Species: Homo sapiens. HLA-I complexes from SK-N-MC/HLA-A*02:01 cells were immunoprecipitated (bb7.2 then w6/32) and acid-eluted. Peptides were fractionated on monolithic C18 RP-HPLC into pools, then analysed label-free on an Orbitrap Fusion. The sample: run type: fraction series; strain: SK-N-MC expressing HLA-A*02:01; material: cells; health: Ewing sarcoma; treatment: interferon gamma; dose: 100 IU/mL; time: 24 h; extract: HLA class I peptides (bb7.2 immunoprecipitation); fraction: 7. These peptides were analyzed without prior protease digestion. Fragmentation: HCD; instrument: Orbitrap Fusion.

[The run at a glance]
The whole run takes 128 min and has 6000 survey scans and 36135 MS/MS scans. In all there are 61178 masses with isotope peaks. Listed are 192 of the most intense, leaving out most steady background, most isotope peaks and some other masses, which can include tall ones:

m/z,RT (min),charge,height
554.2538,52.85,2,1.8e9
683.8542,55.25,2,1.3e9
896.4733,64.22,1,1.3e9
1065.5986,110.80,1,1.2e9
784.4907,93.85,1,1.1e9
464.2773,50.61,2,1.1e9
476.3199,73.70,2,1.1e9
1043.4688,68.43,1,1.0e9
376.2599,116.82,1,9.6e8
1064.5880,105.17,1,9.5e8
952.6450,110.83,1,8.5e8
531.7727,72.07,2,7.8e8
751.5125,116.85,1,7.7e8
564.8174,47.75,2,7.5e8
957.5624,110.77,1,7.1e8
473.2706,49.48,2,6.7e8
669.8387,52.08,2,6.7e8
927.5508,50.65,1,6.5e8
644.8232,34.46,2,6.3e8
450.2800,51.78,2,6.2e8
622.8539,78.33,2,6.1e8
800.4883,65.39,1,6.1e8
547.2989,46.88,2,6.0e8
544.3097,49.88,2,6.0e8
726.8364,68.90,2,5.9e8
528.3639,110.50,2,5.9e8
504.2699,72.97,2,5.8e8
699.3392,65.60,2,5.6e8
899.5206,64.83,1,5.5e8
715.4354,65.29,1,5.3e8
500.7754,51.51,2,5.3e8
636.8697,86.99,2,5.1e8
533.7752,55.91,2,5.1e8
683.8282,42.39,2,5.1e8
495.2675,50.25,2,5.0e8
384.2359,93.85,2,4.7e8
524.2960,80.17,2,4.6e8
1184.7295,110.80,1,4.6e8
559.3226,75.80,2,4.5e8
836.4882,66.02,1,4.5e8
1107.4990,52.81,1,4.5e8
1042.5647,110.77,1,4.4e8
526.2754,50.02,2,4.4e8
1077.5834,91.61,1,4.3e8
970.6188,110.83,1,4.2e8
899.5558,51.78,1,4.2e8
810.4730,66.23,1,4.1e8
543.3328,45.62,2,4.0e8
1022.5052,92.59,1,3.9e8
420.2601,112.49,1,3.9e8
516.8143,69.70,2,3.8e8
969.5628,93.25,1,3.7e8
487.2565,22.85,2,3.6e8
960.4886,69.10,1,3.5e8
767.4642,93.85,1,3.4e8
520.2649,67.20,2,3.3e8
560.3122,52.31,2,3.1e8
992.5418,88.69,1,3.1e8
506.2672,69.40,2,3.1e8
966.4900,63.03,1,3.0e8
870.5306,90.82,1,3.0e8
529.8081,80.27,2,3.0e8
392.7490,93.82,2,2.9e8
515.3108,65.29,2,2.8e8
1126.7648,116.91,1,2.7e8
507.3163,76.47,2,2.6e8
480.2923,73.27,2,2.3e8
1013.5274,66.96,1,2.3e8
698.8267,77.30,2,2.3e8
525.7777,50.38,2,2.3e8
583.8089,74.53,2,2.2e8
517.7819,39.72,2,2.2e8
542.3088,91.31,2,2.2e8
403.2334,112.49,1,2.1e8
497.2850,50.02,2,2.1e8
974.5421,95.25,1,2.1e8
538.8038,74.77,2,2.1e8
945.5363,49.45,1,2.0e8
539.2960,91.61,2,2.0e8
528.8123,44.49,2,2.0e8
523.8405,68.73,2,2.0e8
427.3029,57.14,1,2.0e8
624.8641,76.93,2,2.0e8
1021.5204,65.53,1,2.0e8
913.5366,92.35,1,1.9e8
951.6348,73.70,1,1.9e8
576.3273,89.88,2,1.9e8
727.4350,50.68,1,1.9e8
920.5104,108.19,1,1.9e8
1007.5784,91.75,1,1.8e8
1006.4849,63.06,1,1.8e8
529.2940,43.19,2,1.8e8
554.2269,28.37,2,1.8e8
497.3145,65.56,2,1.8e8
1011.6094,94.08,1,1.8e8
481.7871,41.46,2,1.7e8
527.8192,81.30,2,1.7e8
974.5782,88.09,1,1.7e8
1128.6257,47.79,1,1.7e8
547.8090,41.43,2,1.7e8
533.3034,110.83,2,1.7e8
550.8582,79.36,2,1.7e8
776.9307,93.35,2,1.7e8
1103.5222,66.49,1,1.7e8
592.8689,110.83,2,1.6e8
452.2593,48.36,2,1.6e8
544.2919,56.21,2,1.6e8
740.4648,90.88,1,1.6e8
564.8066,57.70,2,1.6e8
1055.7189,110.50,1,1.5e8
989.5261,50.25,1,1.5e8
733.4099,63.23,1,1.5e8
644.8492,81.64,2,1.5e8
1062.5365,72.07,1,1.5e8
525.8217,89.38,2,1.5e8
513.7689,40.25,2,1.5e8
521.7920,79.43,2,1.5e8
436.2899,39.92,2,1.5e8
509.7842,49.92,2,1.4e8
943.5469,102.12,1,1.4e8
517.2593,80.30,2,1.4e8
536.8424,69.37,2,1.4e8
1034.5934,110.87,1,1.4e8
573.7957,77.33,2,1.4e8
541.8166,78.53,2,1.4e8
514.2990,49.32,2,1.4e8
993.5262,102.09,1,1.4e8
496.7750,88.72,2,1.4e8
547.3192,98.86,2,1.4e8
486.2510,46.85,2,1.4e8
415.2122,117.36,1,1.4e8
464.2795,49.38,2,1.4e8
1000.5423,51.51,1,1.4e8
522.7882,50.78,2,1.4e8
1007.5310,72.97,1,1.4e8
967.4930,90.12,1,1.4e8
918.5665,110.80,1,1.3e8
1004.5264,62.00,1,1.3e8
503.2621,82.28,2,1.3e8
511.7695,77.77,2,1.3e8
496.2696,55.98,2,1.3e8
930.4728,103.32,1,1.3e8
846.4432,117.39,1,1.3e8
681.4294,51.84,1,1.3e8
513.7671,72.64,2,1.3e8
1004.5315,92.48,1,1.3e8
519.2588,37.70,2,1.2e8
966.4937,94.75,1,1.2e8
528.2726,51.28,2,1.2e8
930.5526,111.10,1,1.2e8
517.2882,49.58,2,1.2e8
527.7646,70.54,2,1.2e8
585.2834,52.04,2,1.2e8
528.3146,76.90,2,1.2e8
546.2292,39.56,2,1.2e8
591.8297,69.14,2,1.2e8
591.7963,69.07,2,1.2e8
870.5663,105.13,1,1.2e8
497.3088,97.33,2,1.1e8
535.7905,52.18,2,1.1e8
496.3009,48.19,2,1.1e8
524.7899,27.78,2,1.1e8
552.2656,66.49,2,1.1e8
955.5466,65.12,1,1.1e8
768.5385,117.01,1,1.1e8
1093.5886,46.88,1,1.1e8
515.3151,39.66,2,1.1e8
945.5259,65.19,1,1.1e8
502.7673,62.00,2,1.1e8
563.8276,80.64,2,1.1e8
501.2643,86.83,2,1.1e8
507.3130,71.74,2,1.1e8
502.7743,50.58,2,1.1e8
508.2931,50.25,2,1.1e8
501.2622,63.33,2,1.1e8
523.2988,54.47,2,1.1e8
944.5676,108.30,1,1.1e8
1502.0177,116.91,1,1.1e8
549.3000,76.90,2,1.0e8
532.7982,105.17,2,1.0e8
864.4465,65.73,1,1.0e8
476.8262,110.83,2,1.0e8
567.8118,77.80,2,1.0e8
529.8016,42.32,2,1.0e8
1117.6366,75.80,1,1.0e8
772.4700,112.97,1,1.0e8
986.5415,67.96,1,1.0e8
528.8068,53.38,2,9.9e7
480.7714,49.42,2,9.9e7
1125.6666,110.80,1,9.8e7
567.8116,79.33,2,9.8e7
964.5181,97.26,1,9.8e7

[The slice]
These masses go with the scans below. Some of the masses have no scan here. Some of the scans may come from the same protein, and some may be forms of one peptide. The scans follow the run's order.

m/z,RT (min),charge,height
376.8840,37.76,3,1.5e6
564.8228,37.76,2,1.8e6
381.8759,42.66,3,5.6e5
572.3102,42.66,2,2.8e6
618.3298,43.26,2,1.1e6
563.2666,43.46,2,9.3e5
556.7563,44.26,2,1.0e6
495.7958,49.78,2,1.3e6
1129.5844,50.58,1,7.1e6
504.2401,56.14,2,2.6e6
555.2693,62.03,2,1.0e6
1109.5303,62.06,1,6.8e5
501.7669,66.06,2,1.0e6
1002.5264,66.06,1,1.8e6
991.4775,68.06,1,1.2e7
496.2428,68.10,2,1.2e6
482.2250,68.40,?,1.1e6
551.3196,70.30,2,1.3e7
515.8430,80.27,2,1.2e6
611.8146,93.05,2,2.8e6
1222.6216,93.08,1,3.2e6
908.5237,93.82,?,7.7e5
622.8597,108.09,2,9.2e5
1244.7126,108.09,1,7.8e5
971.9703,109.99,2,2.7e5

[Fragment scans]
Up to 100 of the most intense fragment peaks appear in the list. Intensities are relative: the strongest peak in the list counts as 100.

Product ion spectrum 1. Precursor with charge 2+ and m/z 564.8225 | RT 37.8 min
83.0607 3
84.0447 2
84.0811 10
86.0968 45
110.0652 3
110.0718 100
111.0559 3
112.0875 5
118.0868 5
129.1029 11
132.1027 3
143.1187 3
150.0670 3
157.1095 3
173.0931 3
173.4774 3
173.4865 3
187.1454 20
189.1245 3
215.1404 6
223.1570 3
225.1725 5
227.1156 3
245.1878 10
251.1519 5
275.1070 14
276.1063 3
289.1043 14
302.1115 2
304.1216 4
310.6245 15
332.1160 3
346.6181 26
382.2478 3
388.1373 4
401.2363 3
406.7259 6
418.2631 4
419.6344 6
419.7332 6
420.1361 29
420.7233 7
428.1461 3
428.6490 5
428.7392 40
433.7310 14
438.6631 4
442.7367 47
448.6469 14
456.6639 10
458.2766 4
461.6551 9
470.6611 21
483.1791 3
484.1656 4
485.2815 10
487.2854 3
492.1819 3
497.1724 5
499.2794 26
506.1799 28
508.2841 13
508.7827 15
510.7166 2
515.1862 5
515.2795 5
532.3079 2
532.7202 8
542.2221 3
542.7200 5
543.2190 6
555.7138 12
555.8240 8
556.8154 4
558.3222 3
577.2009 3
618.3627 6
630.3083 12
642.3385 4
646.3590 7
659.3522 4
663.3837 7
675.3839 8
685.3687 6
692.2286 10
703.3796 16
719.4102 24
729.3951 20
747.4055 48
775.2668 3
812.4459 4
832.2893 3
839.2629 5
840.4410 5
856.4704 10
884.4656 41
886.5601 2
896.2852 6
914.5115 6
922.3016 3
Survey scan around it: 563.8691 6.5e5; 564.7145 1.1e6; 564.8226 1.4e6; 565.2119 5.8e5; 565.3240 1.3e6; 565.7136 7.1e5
Best hit: TLSRSTTHLI
Assignment confidence: 0.98
Peak annotations: [(86.0968, "imm. L/I"), (110.0718, "imm. H"), (112.0875, "imm. R-NH3"), (132.1027, "y1"), (187.1454, "a2"), (215.1404, "b2"), (245.1878, "y2"), (382.2478, "y3"), (433.7310, "b8-H2O(2+)"), (442.7367, "b8(2+)"), (458.2766, "b4"), (499.2794, "b9(2+)"), (555.8240, "p-H2O(2+)"), (618.3627, "a6"), (646.3590, "b6"), (719.4102, "a7"), (729.3951, "b7-H2O"), (747.4055, "b7"), (856.4704, "a8"), (884.4656, "b8"), (914.5115, "y8")]

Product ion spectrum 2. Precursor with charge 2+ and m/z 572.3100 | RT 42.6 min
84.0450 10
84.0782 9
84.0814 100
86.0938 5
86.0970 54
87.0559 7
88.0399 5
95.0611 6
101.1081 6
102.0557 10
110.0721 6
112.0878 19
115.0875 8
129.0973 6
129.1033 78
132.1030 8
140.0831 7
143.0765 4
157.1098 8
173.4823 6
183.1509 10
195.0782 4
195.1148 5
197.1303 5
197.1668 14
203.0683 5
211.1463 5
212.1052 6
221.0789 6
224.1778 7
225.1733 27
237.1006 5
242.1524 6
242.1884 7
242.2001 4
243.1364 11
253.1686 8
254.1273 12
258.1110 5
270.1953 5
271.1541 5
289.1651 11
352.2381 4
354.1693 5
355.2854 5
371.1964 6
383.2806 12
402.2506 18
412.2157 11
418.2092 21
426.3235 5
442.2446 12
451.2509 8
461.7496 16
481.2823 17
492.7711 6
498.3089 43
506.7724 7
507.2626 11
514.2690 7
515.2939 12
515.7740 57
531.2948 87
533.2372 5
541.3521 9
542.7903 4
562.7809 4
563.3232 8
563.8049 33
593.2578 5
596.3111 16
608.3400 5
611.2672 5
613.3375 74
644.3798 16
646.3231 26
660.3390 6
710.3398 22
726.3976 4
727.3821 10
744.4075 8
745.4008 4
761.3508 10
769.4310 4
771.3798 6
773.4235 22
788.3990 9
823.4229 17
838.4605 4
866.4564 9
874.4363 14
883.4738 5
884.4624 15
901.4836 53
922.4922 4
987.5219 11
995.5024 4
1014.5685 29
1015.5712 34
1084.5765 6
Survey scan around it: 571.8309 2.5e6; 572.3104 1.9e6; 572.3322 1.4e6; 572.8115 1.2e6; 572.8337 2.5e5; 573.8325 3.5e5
Best hit: RLLDDNREL
Assignment confidence: 0.99
Peak annotations: [(84.0450, "imm. E-H2O"), (86.0970, "imm. L/I"), (87.0559, "imm. N"), (88.0399, "imm. D"), (102.0557, "imm. E"), (112.0878, "imm. R-NH3"), (132.1030, "y1"), (242.2001, "a2"), (243.1364, "y2-H2O"), (253.1686, "b2-NH3"), (270.1953, "b2"), (355.2854, "a3"), (383.2806, "b3"), (442.2446, "b7(2+)"), (481.2823, "b4-NH3"), (498.3089, "b4"), (506.7724, "b8(2+)"), (514.2690, "y4-NH3"), (531.2948, "y4"), (563.8049, "p-NH3(2+)"), (596.3111, "b5-NH3"), (613.3375, "b5"), (646.3231, "y5"), (727.3821, "b6"), (761.3508, "y6"), (866.4564, "b7-NH3"), (874.4363, "y7"), (987.5219, "y8"), (995.5024, "b8-NH3")]
Another precursor seems to contribute: KLQELENRL, charge 2, m/z 571.83; its peaks: b2 242.1884, y3 402.2506, y5 644.3798, y6 773.4235, y7 901.4836, y8 1014.5685

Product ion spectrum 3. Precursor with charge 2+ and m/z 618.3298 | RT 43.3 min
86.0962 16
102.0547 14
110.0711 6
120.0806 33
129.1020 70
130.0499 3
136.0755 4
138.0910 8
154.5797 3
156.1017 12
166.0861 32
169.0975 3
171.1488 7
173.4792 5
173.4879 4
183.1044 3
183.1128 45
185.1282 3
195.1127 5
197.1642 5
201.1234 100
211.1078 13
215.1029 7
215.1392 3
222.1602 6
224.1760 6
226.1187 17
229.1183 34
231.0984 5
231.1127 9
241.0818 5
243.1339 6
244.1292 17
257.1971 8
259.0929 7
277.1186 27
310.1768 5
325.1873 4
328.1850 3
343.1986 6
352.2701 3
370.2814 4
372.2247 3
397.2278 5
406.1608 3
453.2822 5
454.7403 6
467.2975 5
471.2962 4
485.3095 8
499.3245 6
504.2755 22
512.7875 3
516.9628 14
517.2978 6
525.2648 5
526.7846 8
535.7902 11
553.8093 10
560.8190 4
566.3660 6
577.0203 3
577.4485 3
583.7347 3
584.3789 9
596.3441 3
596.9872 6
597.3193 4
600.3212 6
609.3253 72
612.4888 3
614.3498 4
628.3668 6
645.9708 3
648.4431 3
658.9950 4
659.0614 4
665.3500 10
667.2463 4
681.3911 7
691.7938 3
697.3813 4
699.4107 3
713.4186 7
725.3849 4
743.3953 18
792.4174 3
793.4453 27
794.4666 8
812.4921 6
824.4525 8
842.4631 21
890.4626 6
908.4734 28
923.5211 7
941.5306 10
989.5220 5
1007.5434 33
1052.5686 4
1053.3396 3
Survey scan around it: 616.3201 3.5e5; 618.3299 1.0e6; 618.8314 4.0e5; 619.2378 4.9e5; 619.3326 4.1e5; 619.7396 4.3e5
Best hit: EVVDKKIEEF
Assignment confidence: 0.99
Peak annotations: [(86.0962, "imm. L/I"), (102.0547, "a1"), (120.0806, "imm. F"), (166.0861, "y1"), (201.1234, "a2"), (211.1078, "b2-H2O"), (215.1029, "int(VD)"), (215.1392, "int(IE-CO)"), (229.1183, "b2"), (231.0984, "int(EE-CO)"), (241.0818, "int(EE-H2O)"), (243.1339, "int(IE)"), (244.1292, "int(DK)"), (257.1971, "int(KK)"), (259.0929, "int(EE)"), (277.1186, "y2-H2O"), (310.1768, "b3-H2O"), (328.1850, "b3"), (343.1986, "int(VDK)"), (370.2814, "int(KKI)"), (372.2247, "int(DKK)"), (397.2278, "y6(2+)"), (406.1608, "y3-H2O"), (454.7403, "y7(2+)"), (471.2962, "int(VDKK)"), (485.3095, "int(DKKI)"), (499.3245, "int(KKIE)"), (504.2755, "y8(2+)"), (526.7846, "b9-H2O(2+)"), (535.7902, "b9(2+)"), (553.8093, "y9(2+)"), (609.3253, "p-H2O(2+)"), (665.3500, "y5"), (681.3911, "b6-H2O"), (699.4107, "b6"), (793.4453, "y6"), (812.4921, "b7"), (890.4626, "y7-H2O"), (908.4734, "y7"), (923.5211, "b8-H2O"), (941.5306, "b8"), (989.5220, "y8-H2O"), (1007.5434, "y8"), (1052.5686, "b9-H2O")]

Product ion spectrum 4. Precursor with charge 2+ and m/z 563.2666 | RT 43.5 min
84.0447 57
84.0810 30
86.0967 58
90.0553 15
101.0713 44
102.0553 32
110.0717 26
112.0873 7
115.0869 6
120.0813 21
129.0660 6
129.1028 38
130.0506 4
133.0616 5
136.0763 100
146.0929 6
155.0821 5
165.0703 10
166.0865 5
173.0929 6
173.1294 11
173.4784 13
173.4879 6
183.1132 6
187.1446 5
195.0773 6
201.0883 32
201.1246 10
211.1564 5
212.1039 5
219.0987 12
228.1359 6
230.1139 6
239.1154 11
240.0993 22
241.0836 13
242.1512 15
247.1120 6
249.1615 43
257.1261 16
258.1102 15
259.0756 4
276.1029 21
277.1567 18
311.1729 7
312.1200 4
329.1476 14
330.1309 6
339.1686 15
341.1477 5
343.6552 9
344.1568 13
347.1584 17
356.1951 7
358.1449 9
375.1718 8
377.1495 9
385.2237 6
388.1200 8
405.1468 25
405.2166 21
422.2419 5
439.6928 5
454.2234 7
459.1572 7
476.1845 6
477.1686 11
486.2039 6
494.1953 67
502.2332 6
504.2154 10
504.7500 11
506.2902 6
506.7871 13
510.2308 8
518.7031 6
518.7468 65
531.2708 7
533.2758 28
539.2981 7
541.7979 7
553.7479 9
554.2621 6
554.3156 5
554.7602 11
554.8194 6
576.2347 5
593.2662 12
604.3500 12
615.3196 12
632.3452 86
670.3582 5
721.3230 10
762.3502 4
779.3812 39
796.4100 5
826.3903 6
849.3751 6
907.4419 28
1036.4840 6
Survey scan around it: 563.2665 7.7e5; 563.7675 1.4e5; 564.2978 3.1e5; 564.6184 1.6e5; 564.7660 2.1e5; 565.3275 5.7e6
Best hit: YLQQVM[Oxidation]QEA
Assignment confidence: 0.99
Peak annotations: [(84.0447, "imm. E-H2O"), (86.0967, "imm. L/I"), (90.0553, "y1"), (101.0713, "imm. Q"), (102.0553, "imm. E"), (136.0763, "imm. Y"), (201.0883, "y2-H2O"), (219.0987, "y2"), (228.1359, "int(QV)"), (230.1139, "int(QE-CO)"), (240.0993, "int(QE-H2O)"), (242.1512, "int(LQ)"), (247.1120, "int(VM[Oxidation])"), (249.1615, "a2"), (257.1261, "int(QQ)"), (258.1102, "int(QE)"), (276.1029, "int(M[Oxidation]Q)"), (277.1567, "b2"), (329.1476, "y3-H2O"), (330.1309, "y3-NH3"), (347.1584, "y3"), (356.1951, "int(QQV)"), (375.1718, "int(QVM[Oxidation])"), (405.1468, "int(M[Oxidation]QE)"), (405.2166, "b3"), (476.1845, "y4-H2O"), (477.1686, "y4-NH3"), (494.1953, "y4"), (504.2154, "int(VM[Oxidation]QE)"), (531.2708, "p-CH4SO(2+)"), (533.2758, "b4"), (554.2621, "p-H2O(2+)"), (554.7602, "p-NH3(2+)"), (576.2347, "y5-NH3"), (593.2662, "y5"), (604.3500, "a5"), (615.3196, "b5-NH3"), (632.3452, "b5"), (721.3230, "y6"), (762.3502, "b6-NH3"), (779.3812, "b6"), (849.3751, "y7"), (907.4419, "b7"), (1036.4840, "b8")]

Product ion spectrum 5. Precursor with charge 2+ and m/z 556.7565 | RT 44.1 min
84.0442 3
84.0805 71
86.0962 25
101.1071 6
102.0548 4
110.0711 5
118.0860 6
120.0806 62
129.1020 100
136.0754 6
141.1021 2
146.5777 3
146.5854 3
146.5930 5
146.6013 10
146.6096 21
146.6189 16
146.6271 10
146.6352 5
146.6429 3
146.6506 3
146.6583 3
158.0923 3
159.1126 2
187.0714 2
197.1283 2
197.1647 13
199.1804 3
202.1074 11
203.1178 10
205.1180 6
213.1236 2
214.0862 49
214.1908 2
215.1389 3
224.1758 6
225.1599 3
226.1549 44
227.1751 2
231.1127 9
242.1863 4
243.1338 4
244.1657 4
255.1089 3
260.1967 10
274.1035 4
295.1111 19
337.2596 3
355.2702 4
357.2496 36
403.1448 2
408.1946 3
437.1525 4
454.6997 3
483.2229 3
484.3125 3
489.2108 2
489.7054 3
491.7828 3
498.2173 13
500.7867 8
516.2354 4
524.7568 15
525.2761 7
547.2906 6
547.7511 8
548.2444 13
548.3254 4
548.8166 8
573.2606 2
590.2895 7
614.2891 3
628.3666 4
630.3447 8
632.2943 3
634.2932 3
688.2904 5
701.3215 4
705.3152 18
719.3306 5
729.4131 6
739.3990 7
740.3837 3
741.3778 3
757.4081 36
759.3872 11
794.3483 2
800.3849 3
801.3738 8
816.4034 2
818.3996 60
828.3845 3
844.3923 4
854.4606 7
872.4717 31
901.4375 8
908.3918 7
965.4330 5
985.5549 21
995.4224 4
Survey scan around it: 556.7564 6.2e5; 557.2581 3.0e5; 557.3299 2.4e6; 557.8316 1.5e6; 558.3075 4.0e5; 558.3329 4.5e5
Best hit: FM[Oxidation]IDRDNSV
Assignment confidence: 0.99
Peak annotations: [(86.0962, "imm. L/I"), (118.0860, "y1"), (120.0806, "imm. F"), (205.1180, "y2"), (231.1127, "b2-CH4SO"), (295.1111, "b2"), (408.1946, "b3"), (454.6997, "b7(2+)"), (483.2229, "y8(2+)"), (489.2108, "b8-H2O(2+)"), (489.7054, "b8-NH3(2+)"), (498.2173, "b8(2+)"), (524.7568, "p-CH4SO(2+)"), (547.7511, "p-H2O(2+)"), (548.2444, "p-NH3(2+)"), (573.2606, "y5-NH3"), (590.2895, "y5"), (688.2904, "y6-NH3"), (705.3152, "y6"), (794.3483, "b6"), (800.3849, "y7-H2O"), (801.3738, "y7-NH3"), (818.3996, "y7"), (844.3923, "b7-CH4SO"), (901.4375, "y8-CH4SO"), (908.3918, "b7"), (965.4330, "y8"), (995.4224, "b8")]
Another precursor seems to contribute: KLLESGEPKL, charge 2, m/z 557.33; its peaks: b2 242.1863, y2 260.1967, b3 355.2702, y3 357.2496, b4 484.3125, b6 628.3666, y6 630.3447, b7 757.4081, y7 759.3872, b8 854.4606, y8 872.4717, y9 985.5549

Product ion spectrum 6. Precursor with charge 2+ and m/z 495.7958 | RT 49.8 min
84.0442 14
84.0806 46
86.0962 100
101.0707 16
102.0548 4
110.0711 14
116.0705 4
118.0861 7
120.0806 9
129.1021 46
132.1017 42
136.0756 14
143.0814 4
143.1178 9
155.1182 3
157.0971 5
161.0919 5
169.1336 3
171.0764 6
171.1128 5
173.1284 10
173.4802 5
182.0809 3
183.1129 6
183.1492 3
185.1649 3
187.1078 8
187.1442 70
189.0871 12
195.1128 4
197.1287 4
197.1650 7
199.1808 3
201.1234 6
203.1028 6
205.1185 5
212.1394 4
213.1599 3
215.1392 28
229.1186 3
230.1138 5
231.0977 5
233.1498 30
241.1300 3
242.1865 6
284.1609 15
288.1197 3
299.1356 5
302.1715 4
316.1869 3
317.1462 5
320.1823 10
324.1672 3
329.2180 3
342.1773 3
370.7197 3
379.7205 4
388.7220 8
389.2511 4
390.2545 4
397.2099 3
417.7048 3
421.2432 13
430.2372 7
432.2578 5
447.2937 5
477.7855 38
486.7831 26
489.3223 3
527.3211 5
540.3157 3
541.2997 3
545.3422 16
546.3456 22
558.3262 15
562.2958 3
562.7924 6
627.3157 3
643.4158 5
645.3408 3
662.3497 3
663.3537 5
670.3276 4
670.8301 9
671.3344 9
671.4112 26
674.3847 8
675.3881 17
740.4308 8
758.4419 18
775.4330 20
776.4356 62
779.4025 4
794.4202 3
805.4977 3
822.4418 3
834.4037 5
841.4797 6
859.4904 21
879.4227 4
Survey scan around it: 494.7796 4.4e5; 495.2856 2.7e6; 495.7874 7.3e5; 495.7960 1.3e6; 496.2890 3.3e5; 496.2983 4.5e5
Best hit: KLSTQISTL
Assignment confidence: 0.99
Peak annotations: [(84.0442, "imm. Q-NH3"), (84.0806, "imm. K-NH3"), (86.0962, "imm. L/I"), (101.0707, "imm. Q"), (132.1017, "y1"), (215.1392, "y2-H2O"), (233.1498, "y2"), (242.1865, "b2"), (299.1356, "int(STQ-H2O)"), (302.1715, "y3-H2O"), (317.1462, "int(STQ)"), (320.1823, "y3"), (329.2180, "b3"), (370.7197, "b7-H2O(2+)"), (379.7205, "b7(2+)"), (421.2432, "b8-H2O(2+)"), (540.3157, "b5-H2O"), (541.2997, "b5-NH3"), (558.3262, "b5"), (643.4158, "a6"), (645.3408, "y6-NH3"), (671.4112, "b6"), (740.4308, "b7-H2O"), (758.4419, "b7"), (841.4797, "b8-H2O"), (859.4904, "b8")]
Another precursor seems to contribute: TLTEGVTRL, charge 2, m/z 495.28; its peaks: b3 316.1869, y3 389.2511, y5 545.3422, y6 674.3847, y7 775.4330

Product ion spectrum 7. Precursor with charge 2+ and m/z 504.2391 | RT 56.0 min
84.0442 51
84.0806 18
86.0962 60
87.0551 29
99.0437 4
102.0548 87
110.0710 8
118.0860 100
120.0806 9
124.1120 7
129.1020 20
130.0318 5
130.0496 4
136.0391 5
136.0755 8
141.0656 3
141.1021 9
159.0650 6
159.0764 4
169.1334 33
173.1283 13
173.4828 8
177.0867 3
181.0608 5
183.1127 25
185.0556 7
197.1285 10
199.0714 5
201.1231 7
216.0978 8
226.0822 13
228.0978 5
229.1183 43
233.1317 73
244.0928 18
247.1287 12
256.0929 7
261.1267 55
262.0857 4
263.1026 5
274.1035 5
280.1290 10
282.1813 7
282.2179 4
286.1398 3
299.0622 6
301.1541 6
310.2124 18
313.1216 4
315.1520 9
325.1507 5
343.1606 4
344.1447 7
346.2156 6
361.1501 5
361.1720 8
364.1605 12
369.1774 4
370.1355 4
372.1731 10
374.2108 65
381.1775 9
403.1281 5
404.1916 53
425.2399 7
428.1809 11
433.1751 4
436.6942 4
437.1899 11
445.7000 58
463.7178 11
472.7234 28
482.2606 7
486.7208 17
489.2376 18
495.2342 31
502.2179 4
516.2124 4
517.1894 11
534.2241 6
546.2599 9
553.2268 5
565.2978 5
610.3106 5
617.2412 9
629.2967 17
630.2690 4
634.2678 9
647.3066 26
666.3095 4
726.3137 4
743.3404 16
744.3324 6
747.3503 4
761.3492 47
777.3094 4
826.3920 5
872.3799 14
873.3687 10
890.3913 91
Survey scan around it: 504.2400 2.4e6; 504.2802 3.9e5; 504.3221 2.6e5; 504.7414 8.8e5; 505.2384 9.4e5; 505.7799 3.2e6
Best hit: M[Oxidation]LIDGTNEV
Assignment confidence: 0.99
Peak annotations: [(84.0442, "imm. E-H2O"), (86.0962, "imm. L/I"), (87.0551, "imm. N"), (102.0548, "imm. E"), (118.0860, "y1"), (141.0656, "int(GT-H2O)"), (159.0764, "int(GT)"), (197.1285, "b2-CH4SO"), (216.0978, "int(TN)"), (226.0822, "int(NE-H2O)"), (229.1183, "y2-H2O"), (233.1317, "a2"), (244.0928, "int(NE)"), (247.1287, "y2"), (256.0929, "int(DGT-H2O)"), (261.1267, "b2"), (274.1035, "int(DGT)"), (286.1398, "int(IDG)"), (310.2124, "b3-CH4SO"), (343.1606, "y3-H2O"), (344.1447, "y3-NH3"), (346.2156, "a3"), (361.1720, "y3"), (374.2108, "b3"), (425.2399, "b4-CH4SO"), (482.2606, "b5-CH4SO"), (489.2376, "b4"), (495.2342, "p-H2O(2+)"), (502.2179, "y5-NH3"), (546.2599, "b5"), (617.2412, "y6-NH3"), (629.2967, "b6-H2O"), (634.2678, "y6"), (647.3066, "b6"), (743.3404, "b7-H2O"), (747.3503, "y7"), (761.3492, "b7"), (826.3920, "b8-CH4SO"), (872.3799, "b8-H2O"), (873.3687, "b8-NH3"), (890.3913, "b8")]

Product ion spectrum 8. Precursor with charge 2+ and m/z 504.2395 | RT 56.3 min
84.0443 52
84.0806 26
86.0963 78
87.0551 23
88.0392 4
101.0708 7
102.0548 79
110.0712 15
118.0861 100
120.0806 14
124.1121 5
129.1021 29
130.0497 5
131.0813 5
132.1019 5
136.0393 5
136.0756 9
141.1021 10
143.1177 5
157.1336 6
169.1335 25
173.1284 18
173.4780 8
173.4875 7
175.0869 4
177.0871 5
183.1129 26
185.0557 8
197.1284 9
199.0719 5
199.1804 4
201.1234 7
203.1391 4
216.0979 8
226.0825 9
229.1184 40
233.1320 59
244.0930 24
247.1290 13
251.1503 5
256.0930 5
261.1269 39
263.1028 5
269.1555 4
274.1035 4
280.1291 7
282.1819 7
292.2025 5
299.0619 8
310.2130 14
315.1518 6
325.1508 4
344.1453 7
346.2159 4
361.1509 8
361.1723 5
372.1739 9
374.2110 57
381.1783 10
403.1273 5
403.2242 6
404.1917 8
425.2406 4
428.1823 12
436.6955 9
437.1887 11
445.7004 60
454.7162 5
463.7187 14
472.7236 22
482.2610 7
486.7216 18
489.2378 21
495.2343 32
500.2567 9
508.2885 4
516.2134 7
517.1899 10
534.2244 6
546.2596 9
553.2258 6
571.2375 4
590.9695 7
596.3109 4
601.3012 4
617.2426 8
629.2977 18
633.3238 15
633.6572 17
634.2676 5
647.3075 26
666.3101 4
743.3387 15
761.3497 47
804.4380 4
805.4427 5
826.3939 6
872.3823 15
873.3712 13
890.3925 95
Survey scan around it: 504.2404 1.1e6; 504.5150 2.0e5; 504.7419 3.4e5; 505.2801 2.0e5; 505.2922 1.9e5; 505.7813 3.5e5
The same precursor as scan 7 and at about the same time. The peaks in common include scan 7's b5, b6, b7, b8, y1, y2, y3 and y6.
Best hit: M[Oxidation]LIDGTNEV
Assignment confidence: 0.99
Peak annotations: [(84.0443, "imm. E-H2O"), (86.0963, "imm. L/I"), (87.0551, "imm. N"), (88.0392, "imm. D"), (102.0548, "imm. E"), (118.0861, "y1"), (197.1284, "b2-CH4SO"), (216.0979, "int(TN)"), (226.0825, "int(NE-H2O)"), (229.1184, "y2-H2O"), (233.1320, "a2"), (244.0930, "int(NE)"), (247.1290, "y2"), (256.0930, "int(DGT-H2O)"), (261.1269, "b2"), (274.1035, "int(DGT)"), (310.2130, "b3-CH4SO"), (344.1453, "y3-NH3"), (346.2159, "a3"), (361.1723, "y3"), (374.2110, "b3"), (425.2406, "b4-CH4SO"), (482.2610, "b5-CH4SO"), (489.2378, "b4"), (495.2343, "p-H2O(2+)"), (546.2596, "b5"), (617.2426, "y6-NH3"), (629.2977, "b6-H2O"), (634.2676, "y6"), (647.3075, "b6"), (743.3387, "b7-H2O"), (761.3497, "b7"), (826.3939, "b8-CH4SO"), (872.3823, "b8-H2O"), (873.3712, "b8-NH3"), (890.3925, "b8")]

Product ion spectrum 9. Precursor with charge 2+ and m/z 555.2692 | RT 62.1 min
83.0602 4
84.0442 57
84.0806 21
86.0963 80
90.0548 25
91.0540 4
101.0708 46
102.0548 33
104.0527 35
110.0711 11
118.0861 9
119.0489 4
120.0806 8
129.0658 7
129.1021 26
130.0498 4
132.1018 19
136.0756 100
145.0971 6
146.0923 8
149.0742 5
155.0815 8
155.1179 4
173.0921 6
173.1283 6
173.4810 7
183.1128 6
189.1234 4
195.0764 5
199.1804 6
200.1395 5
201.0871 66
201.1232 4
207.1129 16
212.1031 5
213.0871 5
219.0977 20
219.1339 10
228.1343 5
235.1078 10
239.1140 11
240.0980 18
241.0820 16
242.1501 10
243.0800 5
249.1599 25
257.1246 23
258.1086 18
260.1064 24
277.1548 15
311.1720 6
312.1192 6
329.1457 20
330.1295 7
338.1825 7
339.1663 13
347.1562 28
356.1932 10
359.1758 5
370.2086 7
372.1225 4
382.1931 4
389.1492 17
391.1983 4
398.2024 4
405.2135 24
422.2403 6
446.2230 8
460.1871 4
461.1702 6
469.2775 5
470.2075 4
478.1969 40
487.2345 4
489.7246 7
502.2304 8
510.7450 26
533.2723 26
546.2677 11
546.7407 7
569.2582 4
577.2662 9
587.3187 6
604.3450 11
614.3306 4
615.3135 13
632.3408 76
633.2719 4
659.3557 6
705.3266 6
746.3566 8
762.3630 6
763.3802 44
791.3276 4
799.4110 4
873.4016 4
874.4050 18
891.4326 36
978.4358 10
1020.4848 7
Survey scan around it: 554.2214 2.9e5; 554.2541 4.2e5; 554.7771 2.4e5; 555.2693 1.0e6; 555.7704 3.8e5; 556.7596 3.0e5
Compared with scan 4, the neutral mass is about 15.99 Da lighter. The peaks in common include scan 4's b2, b3, b4, b5, y1, y2 and y3. Moved by the same mass: scan 4's b6 to 763.3802, b7 to 891.4326, b8 to 1020.4848, y4 to 478.1969, y5 to 577.2662.
Best hit: YLQQVMQEA
Assignment confidence: 0.99
Peak annotations: [(84.0442, "imm. E-H2O"), (86.0963, "imm. L/I"), (90.0548, "y1"), (101.0708, "imm. Q"), (102.0548, "imm. E"), (104.0527, "imm. M"), (136.0756, "imm. Y"), (200.1395, "int(QV-CO)"), (201.0871, "y2-H2O"), (219.0977, "y2"), (228.1343, "int(QV)"), (240.0980, "int(QE-H2O)"), (242.1501, "int(LQ)"), (249.1599, "a2"), (257.1246, "int(QQ)"), (258.1086, "int(QE)"), (260.1064, "int(MQ)"), (277.1548, "b2"), (329.1457, "y3-H2O"), (330.1295, "y3-NH3"), (347.1562, "y3"), (356.1932, "int(QQV)"), (359.1758, "int(QVM)"), (370.2086, "int(LQQ)"), (389.1492, "int(MQE)"), (405.2135, "b3"), (460.1871, "y4-H2O"), (461.1702, "y4-NH3"), (469.2775, "int(LQQV)"), (478.1969, "y4"), (487.2345, "int(QQVM)"), (533.2723, "b4"), (546.2677, "p-H2O(2+)"), (577.2662, "y5"), (604.3450, "a5"), (614.3306, "b5-H2O"), (615.3135, "b5-NH3"), (632.3408, "b5"), (705.3266, "y6"), (746.3566, "b6-NH3"), (763.3802, "b6"), (874.4050, "b7-NH3"), (891.4326, "b7"), (1020.4848, "b8")]

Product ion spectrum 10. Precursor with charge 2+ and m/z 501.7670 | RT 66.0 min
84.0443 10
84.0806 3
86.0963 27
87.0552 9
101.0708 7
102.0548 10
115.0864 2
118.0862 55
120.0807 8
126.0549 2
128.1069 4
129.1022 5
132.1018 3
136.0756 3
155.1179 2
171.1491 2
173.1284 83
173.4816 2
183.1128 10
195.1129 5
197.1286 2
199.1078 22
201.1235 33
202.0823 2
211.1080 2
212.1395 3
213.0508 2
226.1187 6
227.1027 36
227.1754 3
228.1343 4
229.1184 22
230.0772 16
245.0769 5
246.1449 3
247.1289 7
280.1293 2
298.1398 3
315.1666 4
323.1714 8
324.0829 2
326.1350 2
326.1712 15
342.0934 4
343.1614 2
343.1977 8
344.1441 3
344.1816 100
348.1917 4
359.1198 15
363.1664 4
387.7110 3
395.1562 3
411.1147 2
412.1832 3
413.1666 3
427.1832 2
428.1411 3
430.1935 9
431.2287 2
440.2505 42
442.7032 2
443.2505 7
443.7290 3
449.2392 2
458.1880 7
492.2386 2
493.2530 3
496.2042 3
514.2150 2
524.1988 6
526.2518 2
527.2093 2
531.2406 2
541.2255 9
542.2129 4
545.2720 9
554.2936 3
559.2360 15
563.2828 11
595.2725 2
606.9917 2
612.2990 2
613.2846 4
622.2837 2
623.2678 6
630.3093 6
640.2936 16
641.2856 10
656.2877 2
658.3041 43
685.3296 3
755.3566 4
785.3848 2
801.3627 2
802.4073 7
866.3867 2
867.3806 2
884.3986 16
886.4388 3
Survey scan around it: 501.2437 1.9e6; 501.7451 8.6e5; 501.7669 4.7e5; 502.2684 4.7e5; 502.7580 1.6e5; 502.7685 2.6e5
Best hit: TVFTNPPQV
Assignment confidence: 0.99
Peak annotations: [(84.0443, "imm. Q-NH3"), (87.0552, "imm. N"), (101.0708, "imm. Q"), (118.0862, "y1"), (120.0807, "imm. F"), (173.1284, "a2"), (183.1128, "b2-H2O"), (201.1235, "b2"), (228.1343, "y2-H2O"), (229.1184, "y2-NH3"), (246.1449, "y2"), (323.1714, "int(PPQ)"), (326.1712, "y3-NH3"), (343.1977, "y3"), (348.1917, "b3"), (363.1664, "int(FTN)"), (431.2287, "b4-H2O"), (440.2505, "y4"), (449.2392, "b4"), (493.2530, "p-NH3(2+)"), (545.2720, "b5-H2O"), (554.2936, "y5"), (563.2828, "b5"), (785.3848, "y7-NH3"), (802.4073, "y7")]
Another precursor seems to contribute: SLNDEVPEV, charge 2, m/z 501.24; its peaks: y2 247.1289, b3 315.1666, y3 344.1816, b4 430.1935, y4 443.2505, b5 559.2360, b6 658.3041, b7 755.3566, y7 801.3627, b8 884.3986

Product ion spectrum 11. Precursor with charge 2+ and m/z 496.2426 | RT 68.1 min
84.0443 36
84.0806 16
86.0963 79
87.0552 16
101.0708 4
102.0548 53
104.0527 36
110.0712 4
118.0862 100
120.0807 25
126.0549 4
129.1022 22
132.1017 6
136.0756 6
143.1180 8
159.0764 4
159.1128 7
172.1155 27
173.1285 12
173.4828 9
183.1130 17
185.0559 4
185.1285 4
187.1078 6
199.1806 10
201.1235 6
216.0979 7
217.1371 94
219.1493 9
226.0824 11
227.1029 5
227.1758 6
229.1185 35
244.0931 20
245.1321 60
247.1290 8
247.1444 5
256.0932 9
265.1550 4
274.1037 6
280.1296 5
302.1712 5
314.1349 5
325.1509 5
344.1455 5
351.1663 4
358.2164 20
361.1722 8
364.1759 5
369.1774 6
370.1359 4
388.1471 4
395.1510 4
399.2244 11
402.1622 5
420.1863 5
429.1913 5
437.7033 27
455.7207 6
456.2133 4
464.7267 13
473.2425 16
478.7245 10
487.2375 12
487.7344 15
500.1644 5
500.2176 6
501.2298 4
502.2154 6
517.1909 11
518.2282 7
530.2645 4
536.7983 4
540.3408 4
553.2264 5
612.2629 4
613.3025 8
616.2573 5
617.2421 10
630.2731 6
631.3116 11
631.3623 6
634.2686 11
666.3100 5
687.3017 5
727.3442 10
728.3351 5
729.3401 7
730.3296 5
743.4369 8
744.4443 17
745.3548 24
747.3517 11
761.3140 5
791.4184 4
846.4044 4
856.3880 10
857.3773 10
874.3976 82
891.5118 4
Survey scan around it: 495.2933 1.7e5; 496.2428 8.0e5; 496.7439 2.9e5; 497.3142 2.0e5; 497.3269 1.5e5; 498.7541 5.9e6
Relative to scan 7, this peptide measures about 15.99 Da lighter. Recurring here: scan 7's y1, y2, y3, y6 and y7. Shifted by that mass: that scan's b2 to 245.1321, b3 to 358.2164, b4 to 473.2425, b5 to 530.2645, b6 to 631.3116.
Best hit: MLIDGTNEV
Assignment confidence: 0.99
Peak annotations: [(84.0443, "imm. E-H2O"), (86.0963, "imm. L/I"), (87.0552, "imm. N"), (102.0548, "imm. E"), (104.0527, "imm. M"), (118.0862, "y1"), (159.0764, "int(GT)"), (199.1806, "int(LI-CO)"), (216.0979, "int(TN)"), (217.1371, "a2"), (226.0824, "int(NE-H2O)"), (227.1758, "int(LI)"), (229.1185, "y2-H2O"), (244.0931, "int(NE)"), (245.1321, "b2"), (247.1290, "y2"), (256.0932, "int(DGT-H2O)"), (274.1037, "int(DGT)"), (344.1455, "y3-NH3"), (358.2164, "b3"), (361.1722, "y3"), (388.1471, "int(DGTN)"), (399.2244, "int(LIDG)"), (402.1622, "int(GTNE)"), (473.2425, "b4"), (487.2375, "p-H2O(2+)"), (501.2298, "y5-H2O"), (502.2154, "y5-NH3"), (530.2645, "b5"), (613.3025, "b6-H2O"), (616.2573, "y6-H2O"), (617.2421, "y6-NH3"), (631.3116, "b6"), (634.2686, "y6"), (727.3442, "b7-H2O"), (728.3351, "b7-NH3"), (729.3401, "y7-H2O"), (730.3296, "y7-NH3"), (745.3548, "b7"), (747.3517, "y7"), (846.4044, "a8"), (856.3880, "b8-H2O"), (857.3773, "b8-NH3"), (874.3976, "b8")]

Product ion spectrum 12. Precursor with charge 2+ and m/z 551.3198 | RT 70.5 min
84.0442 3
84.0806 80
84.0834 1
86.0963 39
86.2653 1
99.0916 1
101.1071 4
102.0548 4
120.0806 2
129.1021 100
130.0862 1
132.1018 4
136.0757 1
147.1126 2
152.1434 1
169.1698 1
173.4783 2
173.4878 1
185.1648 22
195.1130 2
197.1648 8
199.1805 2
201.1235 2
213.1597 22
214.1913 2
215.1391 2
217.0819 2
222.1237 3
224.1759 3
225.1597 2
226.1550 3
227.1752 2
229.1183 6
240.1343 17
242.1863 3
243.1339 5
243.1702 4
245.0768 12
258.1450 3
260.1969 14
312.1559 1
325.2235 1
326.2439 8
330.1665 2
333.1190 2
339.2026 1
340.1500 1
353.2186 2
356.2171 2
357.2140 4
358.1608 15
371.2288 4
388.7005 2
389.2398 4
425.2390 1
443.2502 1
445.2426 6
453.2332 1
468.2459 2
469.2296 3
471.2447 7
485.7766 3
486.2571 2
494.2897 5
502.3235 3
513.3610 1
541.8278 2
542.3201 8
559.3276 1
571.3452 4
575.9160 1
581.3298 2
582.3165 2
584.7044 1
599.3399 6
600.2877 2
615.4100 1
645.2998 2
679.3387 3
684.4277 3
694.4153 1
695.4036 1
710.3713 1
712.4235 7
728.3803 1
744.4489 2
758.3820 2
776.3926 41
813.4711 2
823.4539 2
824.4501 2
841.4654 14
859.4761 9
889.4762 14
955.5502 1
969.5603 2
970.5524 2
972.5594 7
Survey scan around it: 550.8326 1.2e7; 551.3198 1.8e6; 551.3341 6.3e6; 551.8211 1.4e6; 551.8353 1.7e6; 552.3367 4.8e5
Best hit: no peptide assigned
Some peaks fit a peptide that may have been co-isolated: KLDELLEKL, charge 2, m/z 550.83; its peaks: y1 132.1018, b2 242.1863, y2 260.1969, b3 357.2140, y3 389.2398, b4 486.2571, y4 502.3235, b5 599.3399, y5 615.4100, b6 712.4235, y6 744.4489, b7 841.4654, y7 859.4761, b8 969.5603, y8 972.5594

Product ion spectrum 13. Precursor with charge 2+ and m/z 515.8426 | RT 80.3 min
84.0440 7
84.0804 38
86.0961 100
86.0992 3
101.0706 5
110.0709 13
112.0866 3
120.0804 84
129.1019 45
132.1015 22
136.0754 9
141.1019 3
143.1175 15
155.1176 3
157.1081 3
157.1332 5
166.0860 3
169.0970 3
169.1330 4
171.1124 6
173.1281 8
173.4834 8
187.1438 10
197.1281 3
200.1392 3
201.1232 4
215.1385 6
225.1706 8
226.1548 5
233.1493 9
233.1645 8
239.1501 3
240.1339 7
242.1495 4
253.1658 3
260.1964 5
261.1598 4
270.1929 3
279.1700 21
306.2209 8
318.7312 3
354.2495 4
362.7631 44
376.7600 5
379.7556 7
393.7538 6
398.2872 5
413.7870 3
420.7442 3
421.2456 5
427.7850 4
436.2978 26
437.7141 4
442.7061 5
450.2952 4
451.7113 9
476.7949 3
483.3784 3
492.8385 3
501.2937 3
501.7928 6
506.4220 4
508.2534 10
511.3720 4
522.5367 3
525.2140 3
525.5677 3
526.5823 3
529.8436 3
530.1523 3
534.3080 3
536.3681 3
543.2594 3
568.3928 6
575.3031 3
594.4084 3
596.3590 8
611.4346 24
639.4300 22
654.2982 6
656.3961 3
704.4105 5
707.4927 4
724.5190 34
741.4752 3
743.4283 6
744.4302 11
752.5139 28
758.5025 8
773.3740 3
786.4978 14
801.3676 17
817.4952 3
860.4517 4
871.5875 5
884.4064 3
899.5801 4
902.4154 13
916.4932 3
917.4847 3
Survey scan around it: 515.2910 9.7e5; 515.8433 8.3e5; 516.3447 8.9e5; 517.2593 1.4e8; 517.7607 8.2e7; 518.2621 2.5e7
Best hit: RLKLGAIFL
Assignment confidence: 0.99
Peak annotations: [(84.0804, "imm. K-NH3"), (86.0961, "imm. L/I"), (112.0866, "imm. R-NH3"), (120.0804, "imm. F"), (132.1015, "y1"), (242.1495, "int(LGA)"), (253.1658, "b2-NH3"), (261.1598, "y2-H2O"), (270.1929, "b2"), (279.1700, "y2"), (376.7600, "b7(2+)"), (398.2872, "b3"), (450.2952, "b8(2+)"), (483.3784, "a4"), (511.3720, "b4"), (568.3928, "b5"), (611.4346, "a6"), (639.4300, "b6"), (724.5190, "a7"), (752.5139, "b7"), (871.5875, "a8"), (899.5801, "b8")]

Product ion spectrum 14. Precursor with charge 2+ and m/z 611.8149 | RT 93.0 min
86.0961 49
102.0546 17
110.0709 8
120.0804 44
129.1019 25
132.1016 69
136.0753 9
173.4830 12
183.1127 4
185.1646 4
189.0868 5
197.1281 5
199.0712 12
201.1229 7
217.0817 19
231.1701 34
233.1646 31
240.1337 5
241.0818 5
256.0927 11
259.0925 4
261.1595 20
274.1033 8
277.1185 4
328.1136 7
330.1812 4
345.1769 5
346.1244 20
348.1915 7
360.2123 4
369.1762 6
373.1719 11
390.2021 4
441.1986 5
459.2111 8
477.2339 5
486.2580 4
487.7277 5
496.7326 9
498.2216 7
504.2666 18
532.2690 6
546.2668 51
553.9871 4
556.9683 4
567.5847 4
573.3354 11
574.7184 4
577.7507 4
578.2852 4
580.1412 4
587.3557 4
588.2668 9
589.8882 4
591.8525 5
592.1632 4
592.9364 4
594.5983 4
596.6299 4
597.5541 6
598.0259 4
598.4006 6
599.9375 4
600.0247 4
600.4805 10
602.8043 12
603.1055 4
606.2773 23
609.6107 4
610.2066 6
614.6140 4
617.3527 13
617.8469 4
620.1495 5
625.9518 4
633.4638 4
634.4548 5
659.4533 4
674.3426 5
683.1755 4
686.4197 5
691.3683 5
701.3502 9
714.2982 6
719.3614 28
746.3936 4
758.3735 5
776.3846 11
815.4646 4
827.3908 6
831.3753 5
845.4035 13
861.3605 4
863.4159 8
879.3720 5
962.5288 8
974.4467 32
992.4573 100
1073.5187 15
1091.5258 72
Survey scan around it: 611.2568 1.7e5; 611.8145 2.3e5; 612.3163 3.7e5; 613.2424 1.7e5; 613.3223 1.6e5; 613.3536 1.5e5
Best hit: FLSEELGSEVL
Assignment confidence: 0.99
Peak annotations: [(86.0961, "imm. L/I"), (102.0546, "imm. E"), (120.0804, "imm. F"), (132.1016, "y1"), (183.1127, "int(LS-H2O)"), (189.0868, "int(SE-CO)"), (199.0712, "int(SE-H2O)"), (201.1229, "int(LS)"), (217.0817, "int(SE)"), (231.1701, "y2"), (233.1646, "a2"), (241.0818, "int(EE-H2O)"), (256.0927, "int(GSE-H2O)"), (259.0925, "int(EE)"), (261.1595, "b2"), (274.1033, "int(GSE)"), (328.1136, "int(SEE-H2O)"), (330.1812, "b3-H2O"), (346.1244, "int(SEE)"), (348.1915, "b3"), (360.2123, "y3"), (373.1719, "int(GSEV)"), (459.2111, "int(LSEE)"), (477.2339, "b4"), (486.2580, "y5-H2O"), (504.2666, "y5"), (578.2852, "a5"), (588.2668, "b5-H2O"), (602.8043, "p-H2O(2+)"), (606.2773, "b5"), (617.3527, "y6"), (691.3683, "a6"), (701.3502, "b6-H2O"), (719.3614, "b6"), (746.3936, "y7"), (758.3735, "b7-H2O"), (776.3846, "b7"), (845.4035, "b8-H2O"), (863.4159, "b8"), (974.4467, "b9-H2O"), (992.4573, "b9"), (1073.5187, "b10-H2O"), (1091.5258, "b10")]

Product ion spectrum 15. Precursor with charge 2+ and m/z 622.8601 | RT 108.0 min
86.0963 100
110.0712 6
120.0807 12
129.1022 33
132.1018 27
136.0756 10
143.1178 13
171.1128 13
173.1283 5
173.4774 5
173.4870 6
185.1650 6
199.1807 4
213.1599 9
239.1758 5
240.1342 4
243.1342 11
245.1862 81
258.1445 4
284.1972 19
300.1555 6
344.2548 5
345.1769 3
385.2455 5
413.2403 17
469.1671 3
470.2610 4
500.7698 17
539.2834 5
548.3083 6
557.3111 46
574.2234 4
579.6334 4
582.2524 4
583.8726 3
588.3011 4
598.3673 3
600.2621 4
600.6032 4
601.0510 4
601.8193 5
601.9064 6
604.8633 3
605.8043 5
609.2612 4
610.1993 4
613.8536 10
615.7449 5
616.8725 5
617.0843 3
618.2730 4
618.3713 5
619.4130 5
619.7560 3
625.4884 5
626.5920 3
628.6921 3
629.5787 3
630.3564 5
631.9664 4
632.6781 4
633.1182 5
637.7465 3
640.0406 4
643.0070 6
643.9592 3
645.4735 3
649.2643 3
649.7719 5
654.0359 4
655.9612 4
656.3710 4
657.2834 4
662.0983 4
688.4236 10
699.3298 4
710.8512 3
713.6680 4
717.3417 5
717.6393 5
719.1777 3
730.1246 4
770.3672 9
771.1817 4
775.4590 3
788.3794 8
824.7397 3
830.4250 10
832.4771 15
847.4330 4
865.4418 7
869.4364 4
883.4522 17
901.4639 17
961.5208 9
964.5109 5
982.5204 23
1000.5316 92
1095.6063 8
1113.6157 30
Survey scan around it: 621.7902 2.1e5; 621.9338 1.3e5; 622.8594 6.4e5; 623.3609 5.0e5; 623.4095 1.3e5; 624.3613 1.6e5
Best hit: GLLEGSSGSLVLL
Assignment confidence: 0.99
Peak annotations: [(86.0963, "imm. L/I"), (132.1018, "y1"), (143.1178, "a2"), (171.1128, "b2"), (185.1650, "int(LV-CO)"), (213.1599, "int(LV)"), (240.1342, "int(GSL-H2O)"), (243.1342, "int(LE)"), (245.1862, "y2"), (258.1445, "int(GSL)"), (284.1972, "b3"), (300.1555, "int(LEG)"), (344.2548, "y3"), (345.1769, "int(SGSL)"), (385.2455, "a4"), (413.2403, "b4"), (470.2610, "b5"), (539.2834, "b6-H2O"), (613.8536, "p-H2O(2+)"), (688.4236, "y7"), (770.3672, "b9-H2O"), (775.4590, "y8"), (788.3794, "b9"), (832.4771, "y9"), (883.4522, "b10-H2O"), (901.4639, "b10"), (961.5208, "y10"), (982.5204, "b11-H2O"), (1000.5316, "b11"), (1095.6063, "b12-H2O"), (1113.6157, "b12")]

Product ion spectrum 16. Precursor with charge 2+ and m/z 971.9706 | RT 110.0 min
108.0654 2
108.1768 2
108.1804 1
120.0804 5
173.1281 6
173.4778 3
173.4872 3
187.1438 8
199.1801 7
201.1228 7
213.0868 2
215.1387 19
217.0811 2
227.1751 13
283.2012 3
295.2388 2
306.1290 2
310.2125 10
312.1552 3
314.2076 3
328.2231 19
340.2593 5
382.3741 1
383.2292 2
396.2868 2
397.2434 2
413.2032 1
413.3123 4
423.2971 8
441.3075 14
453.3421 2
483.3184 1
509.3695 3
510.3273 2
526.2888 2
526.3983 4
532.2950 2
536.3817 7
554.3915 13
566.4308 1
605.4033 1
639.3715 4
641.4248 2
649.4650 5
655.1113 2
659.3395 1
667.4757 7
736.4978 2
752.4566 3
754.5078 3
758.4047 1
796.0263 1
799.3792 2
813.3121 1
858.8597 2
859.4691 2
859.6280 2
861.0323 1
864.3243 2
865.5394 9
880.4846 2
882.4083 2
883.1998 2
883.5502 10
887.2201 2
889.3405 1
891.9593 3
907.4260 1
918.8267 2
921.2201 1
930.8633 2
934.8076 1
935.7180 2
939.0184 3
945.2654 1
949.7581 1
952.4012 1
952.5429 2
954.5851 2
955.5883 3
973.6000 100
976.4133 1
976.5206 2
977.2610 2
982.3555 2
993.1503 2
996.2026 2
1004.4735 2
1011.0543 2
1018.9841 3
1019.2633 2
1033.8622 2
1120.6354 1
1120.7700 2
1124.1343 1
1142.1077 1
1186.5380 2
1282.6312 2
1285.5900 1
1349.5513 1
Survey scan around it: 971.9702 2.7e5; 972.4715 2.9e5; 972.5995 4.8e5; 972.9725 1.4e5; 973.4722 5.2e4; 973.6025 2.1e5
Best hit: no confident match

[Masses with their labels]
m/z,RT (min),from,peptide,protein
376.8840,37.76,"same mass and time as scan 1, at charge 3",TLSRSTTHLI,ECT2
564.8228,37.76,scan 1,TLSRSTTHLI,ECT2
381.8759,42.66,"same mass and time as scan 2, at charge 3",RLLDDNREL,MDN1
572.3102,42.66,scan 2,RLLDDNREL,MDN1
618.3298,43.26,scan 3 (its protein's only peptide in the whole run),EVVDKKIEEF,NRDC (rests on one peptide)
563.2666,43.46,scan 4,YLQQVM[Oxidation]QEA,SLFN5
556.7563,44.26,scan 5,FM[Oxidation]IDRDNSV,RNGTT
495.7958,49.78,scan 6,KLSTQISTL,MDN1
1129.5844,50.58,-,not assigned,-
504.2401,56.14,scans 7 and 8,M[Oxidation]LIDGTNEV,RNGTT
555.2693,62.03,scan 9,YLQQVMQEA,SLFN5
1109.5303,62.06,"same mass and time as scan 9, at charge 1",YLQQVMQEA,SLFN5
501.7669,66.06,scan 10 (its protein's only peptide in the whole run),TVFTNPPQV,RUNX1 (or a close relative) (rests on one peptide)
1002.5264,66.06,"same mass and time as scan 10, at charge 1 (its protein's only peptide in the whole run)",TVFTNPPQV,RUNX1 (or a close relative) (rests on one peptide)
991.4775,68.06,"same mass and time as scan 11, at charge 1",MLIDGTNEV,RNGTT
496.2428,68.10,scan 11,MLIDGTNEV,RNGTT
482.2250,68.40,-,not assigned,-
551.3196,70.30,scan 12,not assigned,-
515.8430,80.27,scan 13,RLKLGAIFL,RNGTT
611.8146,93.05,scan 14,FLSEELGSEVL,SLFN5
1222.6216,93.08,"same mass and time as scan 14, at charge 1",FLSEELGSEVL,SLFN5
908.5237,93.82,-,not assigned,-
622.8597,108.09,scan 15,GLLEGSSGSLVLL,MDN1
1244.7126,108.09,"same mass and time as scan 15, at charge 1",GLLEGSSGSLVLL,MDN1
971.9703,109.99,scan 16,not assigned,-

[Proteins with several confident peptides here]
- Scans 2, 6 and 15: 3 peptides of Midasin (MDN1, Q9NU22). These scans cover residues 851-863, 1166-1174 and 1348-1356 of its 5596 residues.
- Scans 4, 9 and 14: 2 peptides of Schlafen family member 5 (SLFN5, Q08AF3). These scans cover residues 543-553 and 721-729 of its 891 residues.
- Scans 5, 7, 8, 11 and 13: 3 peptides of mRNA-capping enzyme (RNGTT, O60942). These scans cover residues 225-233 and 302-319 of its 597 residues.